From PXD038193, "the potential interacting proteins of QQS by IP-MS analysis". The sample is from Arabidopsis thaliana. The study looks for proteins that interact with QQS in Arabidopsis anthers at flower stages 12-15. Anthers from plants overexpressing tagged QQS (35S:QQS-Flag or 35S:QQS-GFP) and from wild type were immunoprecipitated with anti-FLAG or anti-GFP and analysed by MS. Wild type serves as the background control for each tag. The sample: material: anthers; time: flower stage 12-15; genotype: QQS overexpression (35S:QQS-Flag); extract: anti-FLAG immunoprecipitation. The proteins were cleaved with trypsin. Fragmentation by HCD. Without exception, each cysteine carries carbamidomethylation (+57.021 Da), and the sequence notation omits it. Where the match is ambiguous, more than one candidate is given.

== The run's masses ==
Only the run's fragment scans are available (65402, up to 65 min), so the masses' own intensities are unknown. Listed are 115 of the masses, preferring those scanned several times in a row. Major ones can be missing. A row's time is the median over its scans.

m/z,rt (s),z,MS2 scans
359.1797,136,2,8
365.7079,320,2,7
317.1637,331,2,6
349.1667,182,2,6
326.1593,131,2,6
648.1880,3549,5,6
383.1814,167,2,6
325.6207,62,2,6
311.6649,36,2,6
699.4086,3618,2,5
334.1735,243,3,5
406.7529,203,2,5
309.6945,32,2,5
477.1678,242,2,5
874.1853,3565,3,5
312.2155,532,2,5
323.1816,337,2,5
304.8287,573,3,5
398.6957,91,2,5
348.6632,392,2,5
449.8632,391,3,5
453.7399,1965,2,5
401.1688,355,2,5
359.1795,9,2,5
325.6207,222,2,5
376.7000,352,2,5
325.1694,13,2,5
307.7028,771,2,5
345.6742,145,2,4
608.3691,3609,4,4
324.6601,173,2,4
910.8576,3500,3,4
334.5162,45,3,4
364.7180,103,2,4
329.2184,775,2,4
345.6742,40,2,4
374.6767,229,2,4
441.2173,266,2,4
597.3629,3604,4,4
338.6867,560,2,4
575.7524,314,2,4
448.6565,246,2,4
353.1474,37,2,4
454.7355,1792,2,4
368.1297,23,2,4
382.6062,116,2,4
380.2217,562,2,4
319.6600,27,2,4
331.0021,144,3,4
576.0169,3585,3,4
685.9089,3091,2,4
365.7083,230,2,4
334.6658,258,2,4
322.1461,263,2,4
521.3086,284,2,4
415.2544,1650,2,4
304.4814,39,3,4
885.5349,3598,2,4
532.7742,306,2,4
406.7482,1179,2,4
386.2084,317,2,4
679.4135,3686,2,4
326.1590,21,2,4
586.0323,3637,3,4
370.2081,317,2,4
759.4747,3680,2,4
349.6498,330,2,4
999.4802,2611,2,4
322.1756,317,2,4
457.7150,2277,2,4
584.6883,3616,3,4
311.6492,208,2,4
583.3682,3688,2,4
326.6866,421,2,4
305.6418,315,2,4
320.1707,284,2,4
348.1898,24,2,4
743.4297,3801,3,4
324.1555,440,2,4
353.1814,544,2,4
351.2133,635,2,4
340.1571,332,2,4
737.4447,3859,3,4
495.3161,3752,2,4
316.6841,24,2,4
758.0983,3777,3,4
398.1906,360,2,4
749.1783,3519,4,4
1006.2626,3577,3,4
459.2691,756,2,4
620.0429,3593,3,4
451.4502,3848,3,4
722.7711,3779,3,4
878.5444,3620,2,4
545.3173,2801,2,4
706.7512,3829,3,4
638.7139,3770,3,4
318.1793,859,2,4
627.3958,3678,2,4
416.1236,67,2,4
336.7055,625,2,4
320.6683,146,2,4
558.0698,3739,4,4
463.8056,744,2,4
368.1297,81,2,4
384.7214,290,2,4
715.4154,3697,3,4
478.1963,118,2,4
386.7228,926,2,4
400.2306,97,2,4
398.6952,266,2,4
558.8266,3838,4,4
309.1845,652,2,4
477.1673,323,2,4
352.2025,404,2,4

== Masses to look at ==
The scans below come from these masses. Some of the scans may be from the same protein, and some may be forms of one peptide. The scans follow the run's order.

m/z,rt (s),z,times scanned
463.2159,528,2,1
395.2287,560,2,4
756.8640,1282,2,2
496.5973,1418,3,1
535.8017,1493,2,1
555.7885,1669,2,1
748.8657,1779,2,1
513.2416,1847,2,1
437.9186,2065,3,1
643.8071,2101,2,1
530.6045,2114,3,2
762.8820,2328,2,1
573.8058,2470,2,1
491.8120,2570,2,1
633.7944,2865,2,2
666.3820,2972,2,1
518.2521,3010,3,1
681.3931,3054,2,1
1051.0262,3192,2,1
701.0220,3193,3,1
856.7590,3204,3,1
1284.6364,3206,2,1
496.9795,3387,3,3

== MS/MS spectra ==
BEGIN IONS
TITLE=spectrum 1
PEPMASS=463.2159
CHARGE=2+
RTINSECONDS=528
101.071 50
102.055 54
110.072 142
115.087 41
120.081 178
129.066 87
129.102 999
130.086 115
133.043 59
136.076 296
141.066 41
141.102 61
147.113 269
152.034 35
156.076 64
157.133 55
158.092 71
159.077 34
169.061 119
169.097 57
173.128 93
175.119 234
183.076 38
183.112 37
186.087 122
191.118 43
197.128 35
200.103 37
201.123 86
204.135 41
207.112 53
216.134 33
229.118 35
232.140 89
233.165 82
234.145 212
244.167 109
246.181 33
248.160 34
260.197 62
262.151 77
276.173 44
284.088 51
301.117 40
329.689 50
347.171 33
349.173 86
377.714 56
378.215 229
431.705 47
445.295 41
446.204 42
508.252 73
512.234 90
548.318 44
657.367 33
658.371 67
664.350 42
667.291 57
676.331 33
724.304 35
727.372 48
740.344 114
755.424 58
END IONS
Interpretation: GQDIYDSK
P(correct): 99%
Ion assignments:
y1: 147.113
y2: 234.145
y3: 349.173
y4: 512.234
y6: 740.344
b2: 186.087
b3: 301.117
y1-18: 129.102
y1-17: 130.086
y2-18: 216.134
b2-17: 169.061
b3-17: 284.088
a2: 158.092
immonium Q: 101.071
immonium Y: 136.076

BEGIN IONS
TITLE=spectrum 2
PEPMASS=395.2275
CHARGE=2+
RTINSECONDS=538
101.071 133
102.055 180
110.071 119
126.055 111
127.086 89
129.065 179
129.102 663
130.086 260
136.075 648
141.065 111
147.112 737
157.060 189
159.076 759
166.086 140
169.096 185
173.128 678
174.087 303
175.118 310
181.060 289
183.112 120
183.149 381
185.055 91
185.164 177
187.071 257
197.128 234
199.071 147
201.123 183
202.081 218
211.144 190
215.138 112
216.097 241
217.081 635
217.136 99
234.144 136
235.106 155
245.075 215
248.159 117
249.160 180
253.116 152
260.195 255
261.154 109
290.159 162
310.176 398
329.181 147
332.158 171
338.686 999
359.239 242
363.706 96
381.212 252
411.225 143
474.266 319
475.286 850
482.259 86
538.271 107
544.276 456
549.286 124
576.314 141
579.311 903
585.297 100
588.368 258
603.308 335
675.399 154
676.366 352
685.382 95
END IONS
Interpretation: NSISQIK
P(correct): 90%
Competing matches: IPPAYTK (5%)
Ion assignments (top candidate):
y1: 147.112
y2: 260.195
y4: 475.286
y5: 588.368
y6: 675.399
b2: 202.081
y1-18: 129.102
y1-17: 130.086
b2-17: 185.055
a2: 174.087
immonium Q: 101.071

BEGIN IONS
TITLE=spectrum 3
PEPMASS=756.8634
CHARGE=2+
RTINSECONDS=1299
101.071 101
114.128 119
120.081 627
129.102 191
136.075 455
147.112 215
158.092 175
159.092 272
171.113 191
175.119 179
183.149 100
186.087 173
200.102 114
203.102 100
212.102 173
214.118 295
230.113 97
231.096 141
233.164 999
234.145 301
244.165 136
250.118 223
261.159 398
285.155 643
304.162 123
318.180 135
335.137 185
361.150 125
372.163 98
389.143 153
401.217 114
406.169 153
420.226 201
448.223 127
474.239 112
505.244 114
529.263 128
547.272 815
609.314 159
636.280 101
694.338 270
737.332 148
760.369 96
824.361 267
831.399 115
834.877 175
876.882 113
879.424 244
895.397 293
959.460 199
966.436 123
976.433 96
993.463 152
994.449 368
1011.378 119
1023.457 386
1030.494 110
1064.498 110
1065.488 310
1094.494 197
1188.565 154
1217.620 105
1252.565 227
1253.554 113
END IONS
Interpretation: FIGTAGAASTMM(+15.99)NPK
P(correct): 95%
Ion assignments:
y1: 147.112
y2: 244.165
y4: 505.244
y5: 636.280
y6: 737.332
y7: 824.361
y8: 895.397
y9: 966.436
y10: 1023.457
y11: 1094.494
y13: 1252.565
b2: 261.159
b3: 318.180
y1-18: 129.102
y7-64: 760.369
y8-64: 831.399
y10-64: 959.460
y11-64: 1030.494
y13-64: 1188.565
b4-18: 401.217
a2: 233.164
int. AGA: 200.102
int. GTA-18: 212.102
int. GTA: 230.113
immonium F: 120.081

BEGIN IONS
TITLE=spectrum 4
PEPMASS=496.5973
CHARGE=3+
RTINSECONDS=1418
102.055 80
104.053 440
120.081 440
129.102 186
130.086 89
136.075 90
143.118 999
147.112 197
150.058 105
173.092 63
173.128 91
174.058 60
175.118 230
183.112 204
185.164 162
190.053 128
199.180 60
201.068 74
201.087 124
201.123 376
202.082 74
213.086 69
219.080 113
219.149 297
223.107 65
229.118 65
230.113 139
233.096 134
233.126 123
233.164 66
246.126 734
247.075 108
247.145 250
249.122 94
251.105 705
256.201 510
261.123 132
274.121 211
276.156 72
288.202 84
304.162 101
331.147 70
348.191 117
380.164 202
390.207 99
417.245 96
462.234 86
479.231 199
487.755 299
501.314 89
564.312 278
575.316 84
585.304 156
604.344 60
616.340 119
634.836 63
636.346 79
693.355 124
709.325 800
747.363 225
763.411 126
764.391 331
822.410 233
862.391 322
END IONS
Interpretation: unassigned

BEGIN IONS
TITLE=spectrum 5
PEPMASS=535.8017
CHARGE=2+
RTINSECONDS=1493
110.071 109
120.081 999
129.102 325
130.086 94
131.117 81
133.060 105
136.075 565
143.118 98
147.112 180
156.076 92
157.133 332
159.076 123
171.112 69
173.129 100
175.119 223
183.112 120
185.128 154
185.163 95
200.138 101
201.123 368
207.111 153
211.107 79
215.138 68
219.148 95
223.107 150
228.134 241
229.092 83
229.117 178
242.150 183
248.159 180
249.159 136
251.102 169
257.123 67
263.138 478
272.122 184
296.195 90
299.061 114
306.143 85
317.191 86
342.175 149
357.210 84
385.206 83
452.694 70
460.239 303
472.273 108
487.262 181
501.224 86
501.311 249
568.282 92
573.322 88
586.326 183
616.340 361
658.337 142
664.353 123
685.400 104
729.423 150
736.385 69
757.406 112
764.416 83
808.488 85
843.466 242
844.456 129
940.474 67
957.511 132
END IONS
Interpretation: INNLDALAAR
P(correct): 99%
Ion assignments:
y1: 175.119
y3: 317.191
y5: 501.311
y6: 616.340
y7: 729.423
y8: 843.466
y9: 957.511
b2: 228.134
b3: 342.175
y9-17: 940.474
b2-17: 211.107
a2: 200.138

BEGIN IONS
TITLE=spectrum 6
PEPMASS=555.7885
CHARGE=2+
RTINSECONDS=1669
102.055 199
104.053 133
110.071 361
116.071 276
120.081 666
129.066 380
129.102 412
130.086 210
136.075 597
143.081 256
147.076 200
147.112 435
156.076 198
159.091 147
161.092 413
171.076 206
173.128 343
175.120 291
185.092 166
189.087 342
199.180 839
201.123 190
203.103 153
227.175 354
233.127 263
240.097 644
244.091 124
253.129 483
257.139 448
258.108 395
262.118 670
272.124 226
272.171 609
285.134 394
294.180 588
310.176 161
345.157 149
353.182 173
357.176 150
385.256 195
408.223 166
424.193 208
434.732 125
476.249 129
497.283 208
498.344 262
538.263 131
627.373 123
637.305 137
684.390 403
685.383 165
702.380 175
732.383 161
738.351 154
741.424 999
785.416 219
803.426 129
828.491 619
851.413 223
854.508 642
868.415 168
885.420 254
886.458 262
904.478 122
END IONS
Interpretation: TWFQYLPR
P(correct): 20%
Competing matches: QKMIDSNFK (5%)
Ion assignments (top candidate):
y1: 175.120
y2: 272.171
y3: 385.256
immonium F: 120.081
immonium Y: 136.075
immonium W: 159.091

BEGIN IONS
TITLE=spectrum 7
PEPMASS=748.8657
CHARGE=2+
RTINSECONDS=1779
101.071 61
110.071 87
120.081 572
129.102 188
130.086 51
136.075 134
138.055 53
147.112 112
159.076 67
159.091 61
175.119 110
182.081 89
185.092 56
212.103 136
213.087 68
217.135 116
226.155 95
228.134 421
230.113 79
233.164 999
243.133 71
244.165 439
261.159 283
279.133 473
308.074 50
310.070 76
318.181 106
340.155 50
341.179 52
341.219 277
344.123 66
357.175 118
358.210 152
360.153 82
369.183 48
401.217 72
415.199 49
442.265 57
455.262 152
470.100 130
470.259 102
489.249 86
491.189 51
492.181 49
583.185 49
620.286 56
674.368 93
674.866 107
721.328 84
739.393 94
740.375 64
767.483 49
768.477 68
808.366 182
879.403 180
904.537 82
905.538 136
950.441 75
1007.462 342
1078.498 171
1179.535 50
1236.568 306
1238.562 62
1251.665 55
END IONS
Compared with scan 3, this peptide measures about 16.00 Da lighter. Shared peaks include that scan's b2, b3, y1 and y2. Shifted by that mass: scan 3's y4 to 489.249, y5 to 620.286, y6 to 721.328, y7 to 808.366, y8 to 879.403.
Interpretation: FIGTAGAASTMMNPK
P(correct): 99%
Ion assignments:
y1: 147.112
y2: 244.165
y3: 358.210
y4: 489.249
y5: 620.286
y6: 721.328
y7: 808.366
y8: 879.403
y9: 950.441
y10: 1007.462
y11: 1078.498
y13: 1236.568
b2: 261.159
b3: 318.181
y1-18: 129.102
y1-17: 130.086
y2-18: 226.155
y3-17: 341.179
b4-18: 401.217
a2: 233.164
int. GT: 159.076
int. NP: 212.103
int. GTA: 230.113
immonium F: 120.081

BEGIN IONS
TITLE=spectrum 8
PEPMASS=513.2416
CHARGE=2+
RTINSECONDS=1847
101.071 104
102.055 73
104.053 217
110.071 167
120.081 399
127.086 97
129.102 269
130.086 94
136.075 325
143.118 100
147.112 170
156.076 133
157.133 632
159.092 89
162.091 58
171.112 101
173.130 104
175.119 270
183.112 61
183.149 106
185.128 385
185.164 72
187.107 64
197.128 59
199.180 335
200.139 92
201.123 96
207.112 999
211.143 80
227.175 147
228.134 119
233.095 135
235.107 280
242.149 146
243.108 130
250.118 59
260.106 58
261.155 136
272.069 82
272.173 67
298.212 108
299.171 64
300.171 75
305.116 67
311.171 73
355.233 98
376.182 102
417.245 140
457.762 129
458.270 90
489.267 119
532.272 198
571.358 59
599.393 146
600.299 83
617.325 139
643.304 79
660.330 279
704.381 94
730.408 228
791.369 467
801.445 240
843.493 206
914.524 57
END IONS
Interpretation: SFMQDLER
P(correct): 99%
Ion assignments:
y1: 175.119
y3: 417.245
y4: 532.272
y5: 660.330
y6: 791.369
b2: 235.107
y5-17: 643.304
a2: 207.112
immonium Q: 101.071
immonium E: 102.055
immonium M: 104.053
immonium F: 120.081

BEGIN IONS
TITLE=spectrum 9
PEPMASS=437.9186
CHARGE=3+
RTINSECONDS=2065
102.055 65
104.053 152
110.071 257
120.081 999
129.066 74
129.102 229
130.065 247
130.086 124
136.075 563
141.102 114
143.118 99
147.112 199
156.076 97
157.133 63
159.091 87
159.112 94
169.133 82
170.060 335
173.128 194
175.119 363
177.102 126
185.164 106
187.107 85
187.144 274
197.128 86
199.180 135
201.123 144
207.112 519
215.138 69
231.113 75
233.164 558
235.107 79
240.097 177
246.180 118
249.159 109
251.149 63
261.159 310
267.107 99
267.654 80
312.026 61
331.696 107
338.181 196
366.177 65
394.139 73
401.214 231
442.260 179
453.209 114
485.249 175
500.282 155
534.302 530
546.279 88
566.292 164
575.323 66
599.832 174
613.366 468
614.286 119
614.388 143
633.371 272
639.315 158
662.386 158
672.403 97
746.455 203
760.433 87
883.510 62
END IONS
Interpretation: LSVEHIVPVYR
P(correct): 99%
Ion assignments:
y1: 175.119
y2: 338.181
y4: 534.302
y4^2: 267.654
y5: 633.371
y6: 746.455
y7: 883.510
y7^2: 442.260
y10^2: 599.832
b2: 201.123
b5: 566.292
b7-18: 760.433
a2: 173.128
int. VEH: 366.177
int. SVEH: 453.209
immonium E: 102.055
immonium H: 110.071
immonium Y: 136.075

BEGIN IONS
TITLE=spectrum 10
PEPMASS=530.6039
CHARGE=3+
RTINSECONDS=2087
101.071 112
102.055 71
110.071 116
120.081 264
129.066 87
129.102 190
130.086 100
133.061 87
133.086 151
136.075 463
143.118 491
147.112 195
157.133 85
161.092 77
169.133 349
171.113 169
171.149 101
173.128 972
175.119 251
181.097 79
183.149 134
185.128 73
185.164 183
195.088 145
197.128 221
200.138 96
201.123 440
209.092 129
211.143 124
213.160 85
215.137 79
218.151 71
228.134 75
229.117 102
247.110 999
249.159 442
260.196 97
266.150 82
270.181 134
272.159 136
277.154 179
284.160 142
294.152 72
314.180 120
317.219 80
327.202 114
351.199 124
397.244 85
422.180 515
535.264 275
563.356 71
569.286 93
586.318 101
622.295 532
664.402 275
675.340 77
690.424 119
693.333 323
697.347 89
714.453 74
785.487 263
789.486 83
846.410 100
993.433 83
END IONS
Interpretation: not identified

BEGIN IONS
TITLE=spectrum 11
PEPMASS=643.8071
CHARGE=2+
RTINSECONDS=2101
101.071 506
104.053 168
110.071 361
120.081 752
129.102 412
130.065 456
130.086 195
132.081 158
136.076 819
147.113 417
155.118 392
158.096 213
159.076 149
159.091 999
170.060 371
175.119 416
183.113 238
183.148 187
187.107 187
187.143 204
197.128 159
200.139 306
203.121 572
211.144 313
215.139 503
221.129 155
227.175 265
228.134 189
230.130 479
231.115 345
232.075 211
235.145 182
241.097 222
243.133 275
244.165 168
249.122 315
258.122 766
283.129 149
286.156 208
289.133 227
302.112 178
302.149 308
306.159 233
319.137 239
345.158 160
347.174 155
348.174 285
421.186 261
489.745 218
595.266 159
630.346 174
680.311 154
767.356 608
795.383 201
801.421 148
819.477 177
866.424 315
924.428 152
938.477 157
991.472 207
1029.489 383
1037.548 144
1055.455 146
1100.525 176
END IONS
Interpretation: WAYVGGFTEEK
P(correct): 99%
Ion assignments:
y1: 147.113
y7: 767.356
y8: 866.424
y9: 1029.489
y10: 1100.525
b2: 258.122
b3: 421.186
y1-18: 129.102
y1-17: 130.086
a2: 230.130
immonium F: 120.081
immonium Y: 136.076
immonium W: 159.091

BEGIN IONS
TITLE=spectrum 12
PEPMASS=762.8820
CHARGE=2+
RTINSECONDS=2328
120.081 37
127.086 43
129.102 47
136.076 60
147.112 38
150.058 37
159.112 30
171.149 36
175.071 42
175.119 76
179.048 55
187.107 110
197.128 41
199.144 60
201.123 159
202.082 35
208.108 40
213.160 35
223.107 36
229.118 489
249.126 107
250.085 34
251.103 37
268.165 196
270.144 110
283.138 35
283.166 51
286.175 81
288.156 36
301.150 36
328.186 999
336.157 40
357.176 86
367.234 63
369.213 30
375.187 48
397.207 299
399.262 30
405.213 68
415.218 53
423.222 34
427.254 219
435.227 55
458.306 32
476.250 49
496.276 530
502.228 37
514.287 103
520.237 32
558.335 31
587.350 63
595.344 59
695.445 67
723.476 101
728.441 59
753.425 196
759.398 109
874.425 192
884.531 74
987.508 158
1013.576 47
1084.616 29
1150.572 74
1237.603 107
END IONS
Interpretation: SSISYIDGDEGILR
P(correct): 99%
Ion assignments:
y1: 175.119
y4: 458.306
y5: 587.350
y7: 759.398
y8: 874.425
y9: 987.508
y10: 1150.572
y11: 1237.603
b2: 175.071
b3: 288.156
b4: 375.187
b3-18: 270.144
b4-18: 357.176
b5-18: 520.237
immonium Y: 136.076

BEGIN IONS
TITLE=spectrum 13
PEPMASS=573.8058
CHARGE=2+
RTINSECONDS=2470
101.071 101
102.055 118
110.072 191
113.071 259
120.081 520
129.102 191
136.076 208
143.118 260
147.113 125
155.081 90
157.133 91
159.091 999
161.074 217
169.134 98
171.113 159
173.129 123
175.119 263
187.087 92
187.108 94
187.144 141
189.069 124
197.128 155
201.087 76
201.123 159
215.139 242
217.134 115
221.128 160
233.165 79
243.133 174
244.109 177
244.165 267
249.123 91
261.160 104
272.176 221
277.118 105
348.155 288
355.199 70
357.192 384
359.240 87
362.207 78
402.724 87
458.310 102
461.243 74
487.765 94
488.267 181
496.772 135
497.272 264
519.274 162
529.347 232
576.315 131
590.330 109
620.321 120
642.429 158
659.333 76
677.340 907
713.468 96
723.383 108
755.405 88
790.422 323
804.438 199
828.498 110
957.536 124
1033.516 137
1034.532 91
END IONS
Interpretation: IGWIGTGVMGR
P(correct): 98%
Ion assignments:
y1: 175.119
y5: 519.274
y6: 620.321
y7: 677.340
y8: 790.422
y10: 1033.516
b2: 171.113
b3: 357.192
y7-18: 659.333
a2: 143.118
immonium W: 159.091

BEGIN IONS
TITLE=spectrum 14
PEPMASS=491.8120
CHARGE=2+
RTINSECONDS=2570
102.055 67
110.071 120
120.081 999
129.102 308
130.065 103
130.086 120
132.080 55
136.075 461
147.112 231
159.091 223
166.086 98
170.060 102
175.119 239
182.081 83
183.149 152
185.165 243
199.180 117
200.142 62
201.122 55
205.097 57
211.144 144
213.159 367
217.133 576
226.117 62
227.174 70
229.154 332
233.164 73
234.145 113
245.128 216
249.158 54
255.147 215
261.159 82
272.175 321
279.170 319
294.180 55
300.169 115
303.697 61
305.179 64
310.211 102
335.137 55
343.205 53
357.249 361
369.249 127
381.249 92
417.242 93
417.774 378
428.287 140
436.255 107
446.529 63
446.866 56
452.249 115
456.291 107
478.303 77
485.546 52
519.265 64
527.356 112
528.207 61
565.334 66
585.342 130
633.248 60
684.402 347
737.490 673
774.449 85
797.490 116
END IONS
Interpretation: none found

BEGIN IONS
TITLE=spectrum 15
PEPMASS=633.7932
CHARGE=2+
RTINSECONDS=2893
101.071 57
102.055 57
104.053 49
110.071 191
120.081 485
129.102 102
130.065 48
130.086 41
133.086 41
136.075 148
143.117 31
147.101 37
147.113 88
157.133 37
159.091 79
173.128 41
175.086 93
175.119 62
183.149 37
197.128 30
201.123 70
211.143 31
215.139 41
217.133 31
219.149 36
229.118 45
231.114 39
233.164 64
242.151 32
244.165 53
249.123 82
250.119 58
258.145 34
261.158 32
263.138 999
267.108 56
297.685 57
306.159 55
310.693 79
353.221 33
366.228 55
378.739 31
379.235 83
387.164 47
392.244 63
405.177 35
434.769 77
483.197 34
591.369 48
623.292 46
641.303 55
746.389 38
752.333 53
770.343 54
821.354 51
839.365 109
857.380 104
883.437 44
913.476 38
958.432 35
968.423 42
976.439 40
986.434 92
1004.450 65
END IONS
Interpretation: EFQVHESFPF
P(correct): 98%
Ion assignments:
y2: 263.138
b3: 405.177
b5: 641.303
b6: 770.343
b7: 857.380
b8: 1004.450
b3-18: 387.164
b5-18: 623.292
b6-18: 752.333
b7-18: 839.365
b8-18: 986.434
a1: 102.055
a2: 249.123
int. HE: 267.108
immonium Q: 101.071
immonium H: 110.071
immonium F: 120.081

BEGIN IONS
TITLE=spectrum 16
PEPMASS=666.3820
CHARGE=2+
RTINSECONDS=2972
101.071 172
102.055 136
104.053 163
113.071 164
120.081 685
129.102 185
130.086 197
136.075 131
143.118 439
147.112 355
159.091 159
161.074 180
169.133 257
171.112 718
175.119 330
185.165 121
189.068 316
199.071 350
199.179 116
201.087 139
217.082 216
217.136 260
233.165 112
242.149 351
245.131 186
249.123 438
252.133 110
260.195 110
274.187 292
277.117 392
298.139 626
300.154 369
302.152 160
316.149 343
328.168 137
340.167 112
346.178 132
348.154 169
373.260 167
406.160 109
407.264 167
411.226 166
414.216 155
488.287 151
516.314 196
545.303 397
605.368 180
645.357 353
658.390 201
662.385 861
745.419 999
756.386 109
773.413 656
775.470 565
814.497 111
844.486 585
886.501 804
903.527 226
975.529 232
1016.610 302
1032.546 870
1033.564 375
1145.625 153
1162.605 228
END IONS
Interpretation: ESVLQLGPTFIK
P(correct): 99%
Ion assignments:
y1: 147.112
y2: 260.195
y3: 407.264
y5: 605.368
y6: 662.385
y7: 775.470
y8: 903.527
y9: 1016.610
b2: 217.082
b3: 316.149
y1-18: 129.102
y1-17: 130.086
y6-17: 645.357
y8-17: 886.501
b2-18: 199.071
b3-18: 298.139
b4-18: 411.226
a1: 102.055
int. PTF: 346.178
immonium Q: 101.071
immonium F: 120.081
Likely interfering peptide: VAEFLQELEVR/2 at m/z 666.86, with b2 171.112, y1 175.119, y2 274.187, b3 300.154, y4 516.314, y6 773.413, y8 1033.564, y9 1162.605

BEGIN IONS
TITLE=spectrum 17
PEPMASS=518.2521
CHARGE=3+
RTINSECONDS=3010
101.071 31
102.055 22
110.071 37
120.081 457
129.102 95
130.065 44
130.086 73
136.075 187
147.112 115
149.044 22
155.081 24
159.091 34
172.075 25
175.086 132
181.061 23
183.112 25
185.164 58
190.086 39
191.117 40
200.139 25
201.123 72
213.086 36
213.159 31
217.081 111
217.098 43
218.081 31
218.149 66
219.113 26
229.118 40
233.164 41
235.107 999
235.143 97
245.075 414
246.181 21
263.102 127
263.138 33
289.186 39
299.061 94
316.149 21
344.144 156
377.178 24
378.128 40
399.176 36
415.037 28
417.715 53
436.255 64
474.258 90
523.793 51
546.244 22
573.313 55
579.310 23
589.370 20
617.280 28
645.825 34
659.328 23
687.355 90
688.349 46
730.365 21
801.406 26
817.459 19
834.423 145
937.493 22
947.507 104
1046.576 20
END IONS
Interpretation: DFDEVLFNHFAAK
P(correct): 99%
Ion assignments:
y1: 147.112
y2: 218.149
y3: 289.186
y4: 436.255
y5: 573.313
y6: 687.355
y7: 834.423
y7^2: 417.715
y8: 947.507
y8^2: 474.258
y9: 1046.576
y9^2: 523.793
y11^2: 645.825
b2: 263.102
b3: 378.128
y1-18: 129.102
y1-17: 130.086
y2-18: 200.139
y2-17: 201.123
y10-18^2: 579.310
a2: 235.107
int. VL-28: 185.164
int. FA-28: 191.117
int. VL: 213.159
int. DE-28: 217.081
int. FA: 219.113
int. EV: 229.118
int. DE: 245.075
int. DEV: 344.144
int. FNH: 399.176
int. FNHF: 546.244
immonium E: 102.055
immonium H: 110.071
immonium F: 120.081

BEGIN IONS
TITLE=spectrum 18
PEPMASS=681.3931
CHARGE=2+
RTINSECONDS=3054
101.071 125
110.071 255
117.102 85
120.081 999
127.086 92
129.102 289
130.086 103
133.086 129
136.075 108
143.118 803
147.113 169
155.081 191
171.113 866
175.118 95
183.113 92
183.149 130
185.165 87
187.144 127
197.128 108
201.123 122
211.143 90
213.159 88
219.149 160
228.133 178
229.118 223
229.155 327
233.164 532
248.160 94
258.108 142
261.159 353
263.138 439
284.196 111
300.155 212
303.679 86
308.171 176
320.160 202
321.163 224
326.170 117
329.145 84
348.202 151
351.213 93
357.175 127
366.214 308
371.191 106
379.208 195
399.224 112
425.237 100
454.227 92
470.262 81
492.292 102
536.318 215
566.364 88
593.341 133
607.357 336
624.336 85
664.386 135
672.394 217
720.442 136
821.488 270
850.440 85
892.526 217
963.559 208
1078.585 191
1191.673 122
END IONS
Interpretation: AVLDAATIAGLHPL
P(correct): 99%
Ion assignments:
y2: 229.155
y3: 366.214
y5: 536.318
y6: 607.357
y7: 720.442
y8: 821.488
y9: 892.526
y10: 963.559
y11: 1078.585
y12: 1191.673
b2: 171.113
b3: 284.196
b4: 399.224
b5: 470.262
y2-18: 211.143
y3-18: 348.202
b7-18: 624.336
a2: 143.118
precursor-18^2: 672.394
int. DAA: 258.108
int. LDA: 300.155
int. GLH: 308.171
int. LDAA: 371.191
int. AGLH: 379.208
immonium H: 110.071

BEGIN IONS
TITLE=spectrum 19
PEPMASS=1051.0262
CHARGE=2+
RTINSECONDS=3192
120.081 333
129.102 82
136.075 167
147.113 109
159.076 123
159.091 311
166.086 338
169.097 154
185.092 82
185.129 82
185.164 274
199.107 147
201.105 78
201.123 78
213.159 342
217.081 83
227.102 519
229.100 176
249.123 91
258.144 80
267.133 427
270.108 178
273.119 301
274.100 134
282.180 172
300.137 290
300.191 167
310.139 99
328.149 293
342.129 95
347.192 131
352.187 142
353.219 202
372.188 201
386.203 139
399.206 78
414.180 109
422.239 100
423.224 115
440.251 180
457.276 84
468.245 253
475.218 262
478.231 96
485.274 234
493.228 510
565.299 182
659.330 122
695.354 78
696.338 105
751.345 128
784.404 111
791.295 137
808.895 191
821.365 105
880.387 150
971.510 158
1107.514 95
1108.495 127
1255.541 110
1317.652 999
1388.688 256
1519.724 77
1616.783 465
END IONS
Interpretation: VLSANPMAPLNIECLMAEK
P(correct): 99%
Ion assignments:
y1: 147.113
y3: 347.192
y4: 478.231
y6: 751.345
y7: 880.387
y9: 1107.514
y11: 1317.652
y11^2: 659.330
y12: 1388.688
y13: 1519.724
y14: 1616.783
y14^2: 808.895
b2: 213.159
b3: 300.191
b5: 485.274
b8: 784.404
y1-18: 129.102
y2-18: 258.144
b3-18: 282.180
b4-18: 353.219
b5-17: 468.245
b6-17: 565.299
b7-18: 695.354
b7-17: 696.338
a2: 185.164
a5: 457.276
int. SA: 159.076
int. AP: 169.097
int. PM-28: 201.105
int. LS: 201.123
int. PM: 229.100
int. SAN: 273.119
int. PMA: 300.137
int. LSAN: 386.203
int. ANPM: 414.180

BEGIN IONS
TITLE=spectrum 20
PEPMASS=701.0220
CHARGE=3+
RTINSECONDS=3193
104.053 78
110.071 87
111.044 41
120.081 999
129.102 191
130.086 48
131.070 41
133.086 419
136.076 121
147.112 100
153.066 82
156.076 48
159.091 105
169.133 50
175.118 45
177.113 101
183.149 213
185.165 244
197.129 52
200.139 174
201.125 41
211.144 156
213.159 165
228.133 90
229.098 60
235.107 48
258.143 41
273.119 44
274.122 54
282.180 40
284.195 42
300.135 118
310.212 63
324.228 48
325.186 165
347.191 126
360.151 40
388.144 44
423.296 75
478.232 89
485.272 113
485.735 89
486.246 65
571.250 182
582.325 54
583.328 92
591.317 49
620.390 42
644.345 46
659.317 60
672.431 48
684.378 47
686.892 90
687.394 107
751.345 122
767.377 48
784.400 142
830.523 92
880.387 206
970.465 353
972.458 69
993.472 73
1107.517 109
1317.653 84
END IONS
The same neutral mass as scan 19, in a different charge state and at about the same time. The peaks in common include that scan's b8, y1, y3, y4, y6, y7, y9 and y11.
Interpretation: VLSANPMAPLNIECLMAEK
P(correct): 99%
Ion assignments:
y1: 147.112
y3: 347.191
y4: 478.232
y5: 591.317
y6: 751.345
y7: 880.387
y8: 993.472
y9: 1107.517
y11: 1317.653
b2: 213.159
b5: 485.272
b6: 582.325
b8: 784.400
y1-18: 129.102
y1-17: 130.086
y2-18: 258.143
b3-18: 282.180
b8-17: 767.377
a2: 185.165
int. SAN: 273.119
int. PMA: 300.135
int. PLN: 325.186
immonium M: 104.053

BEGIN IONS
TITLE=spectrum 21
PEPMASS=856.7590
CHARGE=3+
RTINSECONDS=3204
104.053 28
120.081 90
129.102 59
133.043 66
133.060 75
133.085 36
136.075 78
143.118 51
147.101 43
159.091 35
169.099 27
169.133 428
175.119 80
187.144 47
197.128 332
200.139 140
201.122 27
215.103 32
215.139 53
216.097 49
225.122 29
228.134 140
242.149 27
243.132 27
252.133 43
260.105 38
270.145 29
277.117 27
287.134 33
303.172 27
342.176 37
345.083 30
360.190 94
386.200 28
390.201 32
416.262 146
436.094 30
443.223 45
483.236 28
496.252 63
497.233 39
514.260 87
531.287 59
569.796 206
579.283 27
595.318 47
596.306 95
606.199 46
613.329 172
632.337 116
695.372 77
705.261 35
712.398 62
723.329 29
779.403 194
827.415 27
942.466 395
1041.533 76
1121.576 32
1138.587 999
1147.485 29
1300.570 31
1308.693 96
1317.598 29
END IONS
Interpretation: NLNTAVVDCCIGIPVYFTDLQR
P(correct): 99%
Ion assignments:
y1: 175.119
y3: 416.262
y4: 531.287
y5: 632.337
y6: 779.403
y6^2: 390.201
y7: 942.466
y8: 1041.533
y9: 1138.587
y9^2: 569.796
y11: 1308.693
b2: 228.134
b3: 342.176
b4: 443.223
b5: 514.260
b6: 613.329
b7: 712.398
b10: 1147.485
b12: 1317.598
b5-18: 496.252
b5-17: 497.233
b6-18: 595.318
b6-17: 596.306
b7-17: 695.372
b12-17: 1300.570
a2: 200.139
int. PV-28: 169.133
int. PV: 197.128
int. VD: 215.103
int. NT: 216.097
int. LQ: 242.149
int. NTA: 287.134
int. PVY: 360.190
int. NTAV: 386.200
int. DCC: 436.094
int. PVYFTD: 723.329
immonium F: 120.081
immonium C(cam): 133.043
immonium Y: 136.075

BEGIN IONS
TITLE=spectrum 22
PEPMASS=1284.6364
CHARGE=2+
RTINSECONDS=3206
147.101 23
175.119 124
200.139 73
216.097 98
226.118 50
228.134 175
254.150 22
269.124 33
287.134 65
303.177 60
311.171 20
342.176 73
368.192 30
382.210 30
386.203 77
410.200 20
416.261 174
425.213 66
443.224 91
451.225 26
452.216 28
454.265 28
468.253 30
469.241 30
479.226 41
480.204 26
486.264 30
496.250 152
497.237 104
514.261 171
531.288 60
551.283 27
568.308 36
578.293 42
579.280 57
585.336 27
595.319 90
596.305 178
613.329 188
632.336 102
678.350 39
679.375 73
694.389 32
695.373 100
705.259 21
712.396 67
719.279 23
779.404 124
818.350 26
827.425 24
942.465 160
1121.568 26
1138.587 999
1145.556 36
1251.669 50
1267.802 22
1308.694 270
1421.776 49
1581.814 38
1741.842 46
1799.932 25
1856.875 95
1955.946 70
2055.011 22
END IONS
Same neutral mass as scan 21, at another charge and at about the same time. Recurring here: scan 21's y1, y3, y4, y5, y6, y7, y9 and y11.
Interpretation: NLNTAVVDCCIGIPVYFTDLQR
P(correct): 99%
Ion assignments:
y1: 175.119
y2: 303.177
y3: 416.261
y4: 531.288
y5: 632.336
y6: 779.404
y7: 942.465
y9: 1138.587
y10: 1251.669
y11: 1308.694
y12: 1421.776
y13: 1581.814
y14: 1741.842
y15: 1856.875
y16: 1955.946
y17: 2055.011
b2: 228.134
b3: 342.176
b4: 443.224
b5: 514.261
b6: 613.329
b7: 712.396
b8: 827.425
y9-17: 1121.568
b4-18: 425.213
b5-18: 496.250
b5-17: 497.237
b6-18: 595.319
b6-17: 596.305
b7-18: 694.389
b7-17: 695.373
a2: 200.139
a5: 486.264
a6: 585.336
int. NT: 216.097
int. NTA-18: 269.124
int. NTA: 287.134
int. NTAV: 386.203

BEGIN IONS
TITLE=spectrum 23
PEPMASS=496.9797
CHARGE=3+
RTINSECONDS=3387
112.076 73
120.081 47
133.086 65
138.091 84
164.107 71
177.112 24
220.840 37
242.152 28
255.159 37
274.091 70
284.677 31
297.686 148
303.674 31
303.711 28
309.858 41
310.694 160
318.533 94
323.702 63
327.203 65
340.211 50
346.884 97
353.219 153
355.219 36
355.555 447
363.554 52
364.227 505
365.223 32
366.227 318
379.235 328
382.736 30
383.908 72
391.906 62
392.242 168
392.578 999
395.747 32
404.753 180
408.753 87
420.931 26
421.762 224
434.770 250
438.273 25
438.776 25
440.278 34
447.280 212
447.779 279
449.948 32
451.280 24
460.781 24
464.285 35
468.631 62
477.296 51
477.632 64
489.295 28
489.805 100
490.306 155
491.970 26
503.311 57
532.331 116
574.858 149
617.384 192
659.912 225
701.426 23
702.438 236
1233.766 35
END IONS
Interpretation: unknown

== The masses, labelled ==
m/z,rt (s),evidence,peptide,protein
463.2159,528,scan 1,GQDIYDSK,CSY3
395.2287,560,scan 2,NSISQIK,HSP70-15 (or a close relative)
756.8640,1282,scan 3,FIGTAGAASTMM(+15.99)NPK,HSP70-15 (or a close relative)
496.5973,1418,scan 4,unassigned,-
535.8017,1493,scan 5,INNLDALAAR,ABC1K7
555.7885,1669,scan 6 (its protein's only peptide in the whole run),TWFQYLPR (only a guess),"RNA-directed DNA polymerase (Q9LP90), if the peptide is right (rests on one peptide)"
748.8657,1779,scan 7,FIGTAGAASTMMNPK,HSP70-15 (or a close relative)
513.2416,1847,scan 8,SFMQDLER,TPS8 (or a close relative)
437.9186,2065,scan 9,LSVEHIVPVYR,TPS8
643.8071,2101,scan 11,WAYVGGFTEEK,ABC1K7
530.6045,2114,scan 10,unassigned,-
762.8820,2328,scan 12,SSISYIDGDEGILR,CSY3 (or a close relative)
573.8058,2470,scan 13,IGWIGTGVMGR,At4g29120
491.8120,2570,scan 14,unassigned,-
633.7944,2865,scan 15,EFQVHESFPF,HSP70-15 (or a close relative)
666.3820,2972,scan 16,ESVLQLGPTFIK,ABC1K7
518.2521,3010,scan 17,DFDEVLFNHFAAK,HSP70-15 (or a close relative)
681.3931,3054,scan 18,AVLDAATIAGLHPL,HSP70-15 (or a close relative)
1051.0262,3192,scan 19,VLSANPMAPLNIECLMAEK,HSP70-15
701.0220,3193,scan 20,VLSANPMAPLNIECLMAEK,HSP70-15
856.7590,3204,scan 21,NLNTAVVDCCIGIPVYFTDLQR,HSP70-15 (or a close relative)
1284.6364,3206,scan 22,NLNTAVVDCCIGIPVYFTDLQR,HSP70-15 (or a close relative)
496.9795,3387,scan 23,unassigned,-

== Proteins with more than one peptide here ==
- Scans 1 and 12: 2 peptides of Citrate synthase 3, peroxisomal (CSY3, Q9SJH7). These scans cover residues 102-115 and 202-209 of its 509 residues. 1 of the peptides could also come from a close relative.
- Scans 2, 3, 7, 15, 17, 18, 19, 20, 21 and 22: 7 peptides of Heat shock 70 kDa protein 15 (HSP70-15, F4HQD4). These scans cover residues 47-68, 132-153, 155-168, 233-245, 274-292 and 388-397 of its 831 residues. 6 of the peptides could also come from a close relative.
- Scans 5, 11 and 16: 3 peptides of Protein ACTIVITY OF BC1 COMPLEX KINASE 7, chloroplastic (ABC1K7, B9DGY1). These scans cover residues 171-181, 195-206 and 384-393 of its 695 residues.
- Scans 8 and 9: 2 peptides of Probable alpha,alpha-trehalose-phosphate synthase [UDP-forming] 8 (TPS8, Q0WUI9). These scans cover residues 534-541 and 572-582 of its 856 residues. 1 of the peptides could also come from a close relative.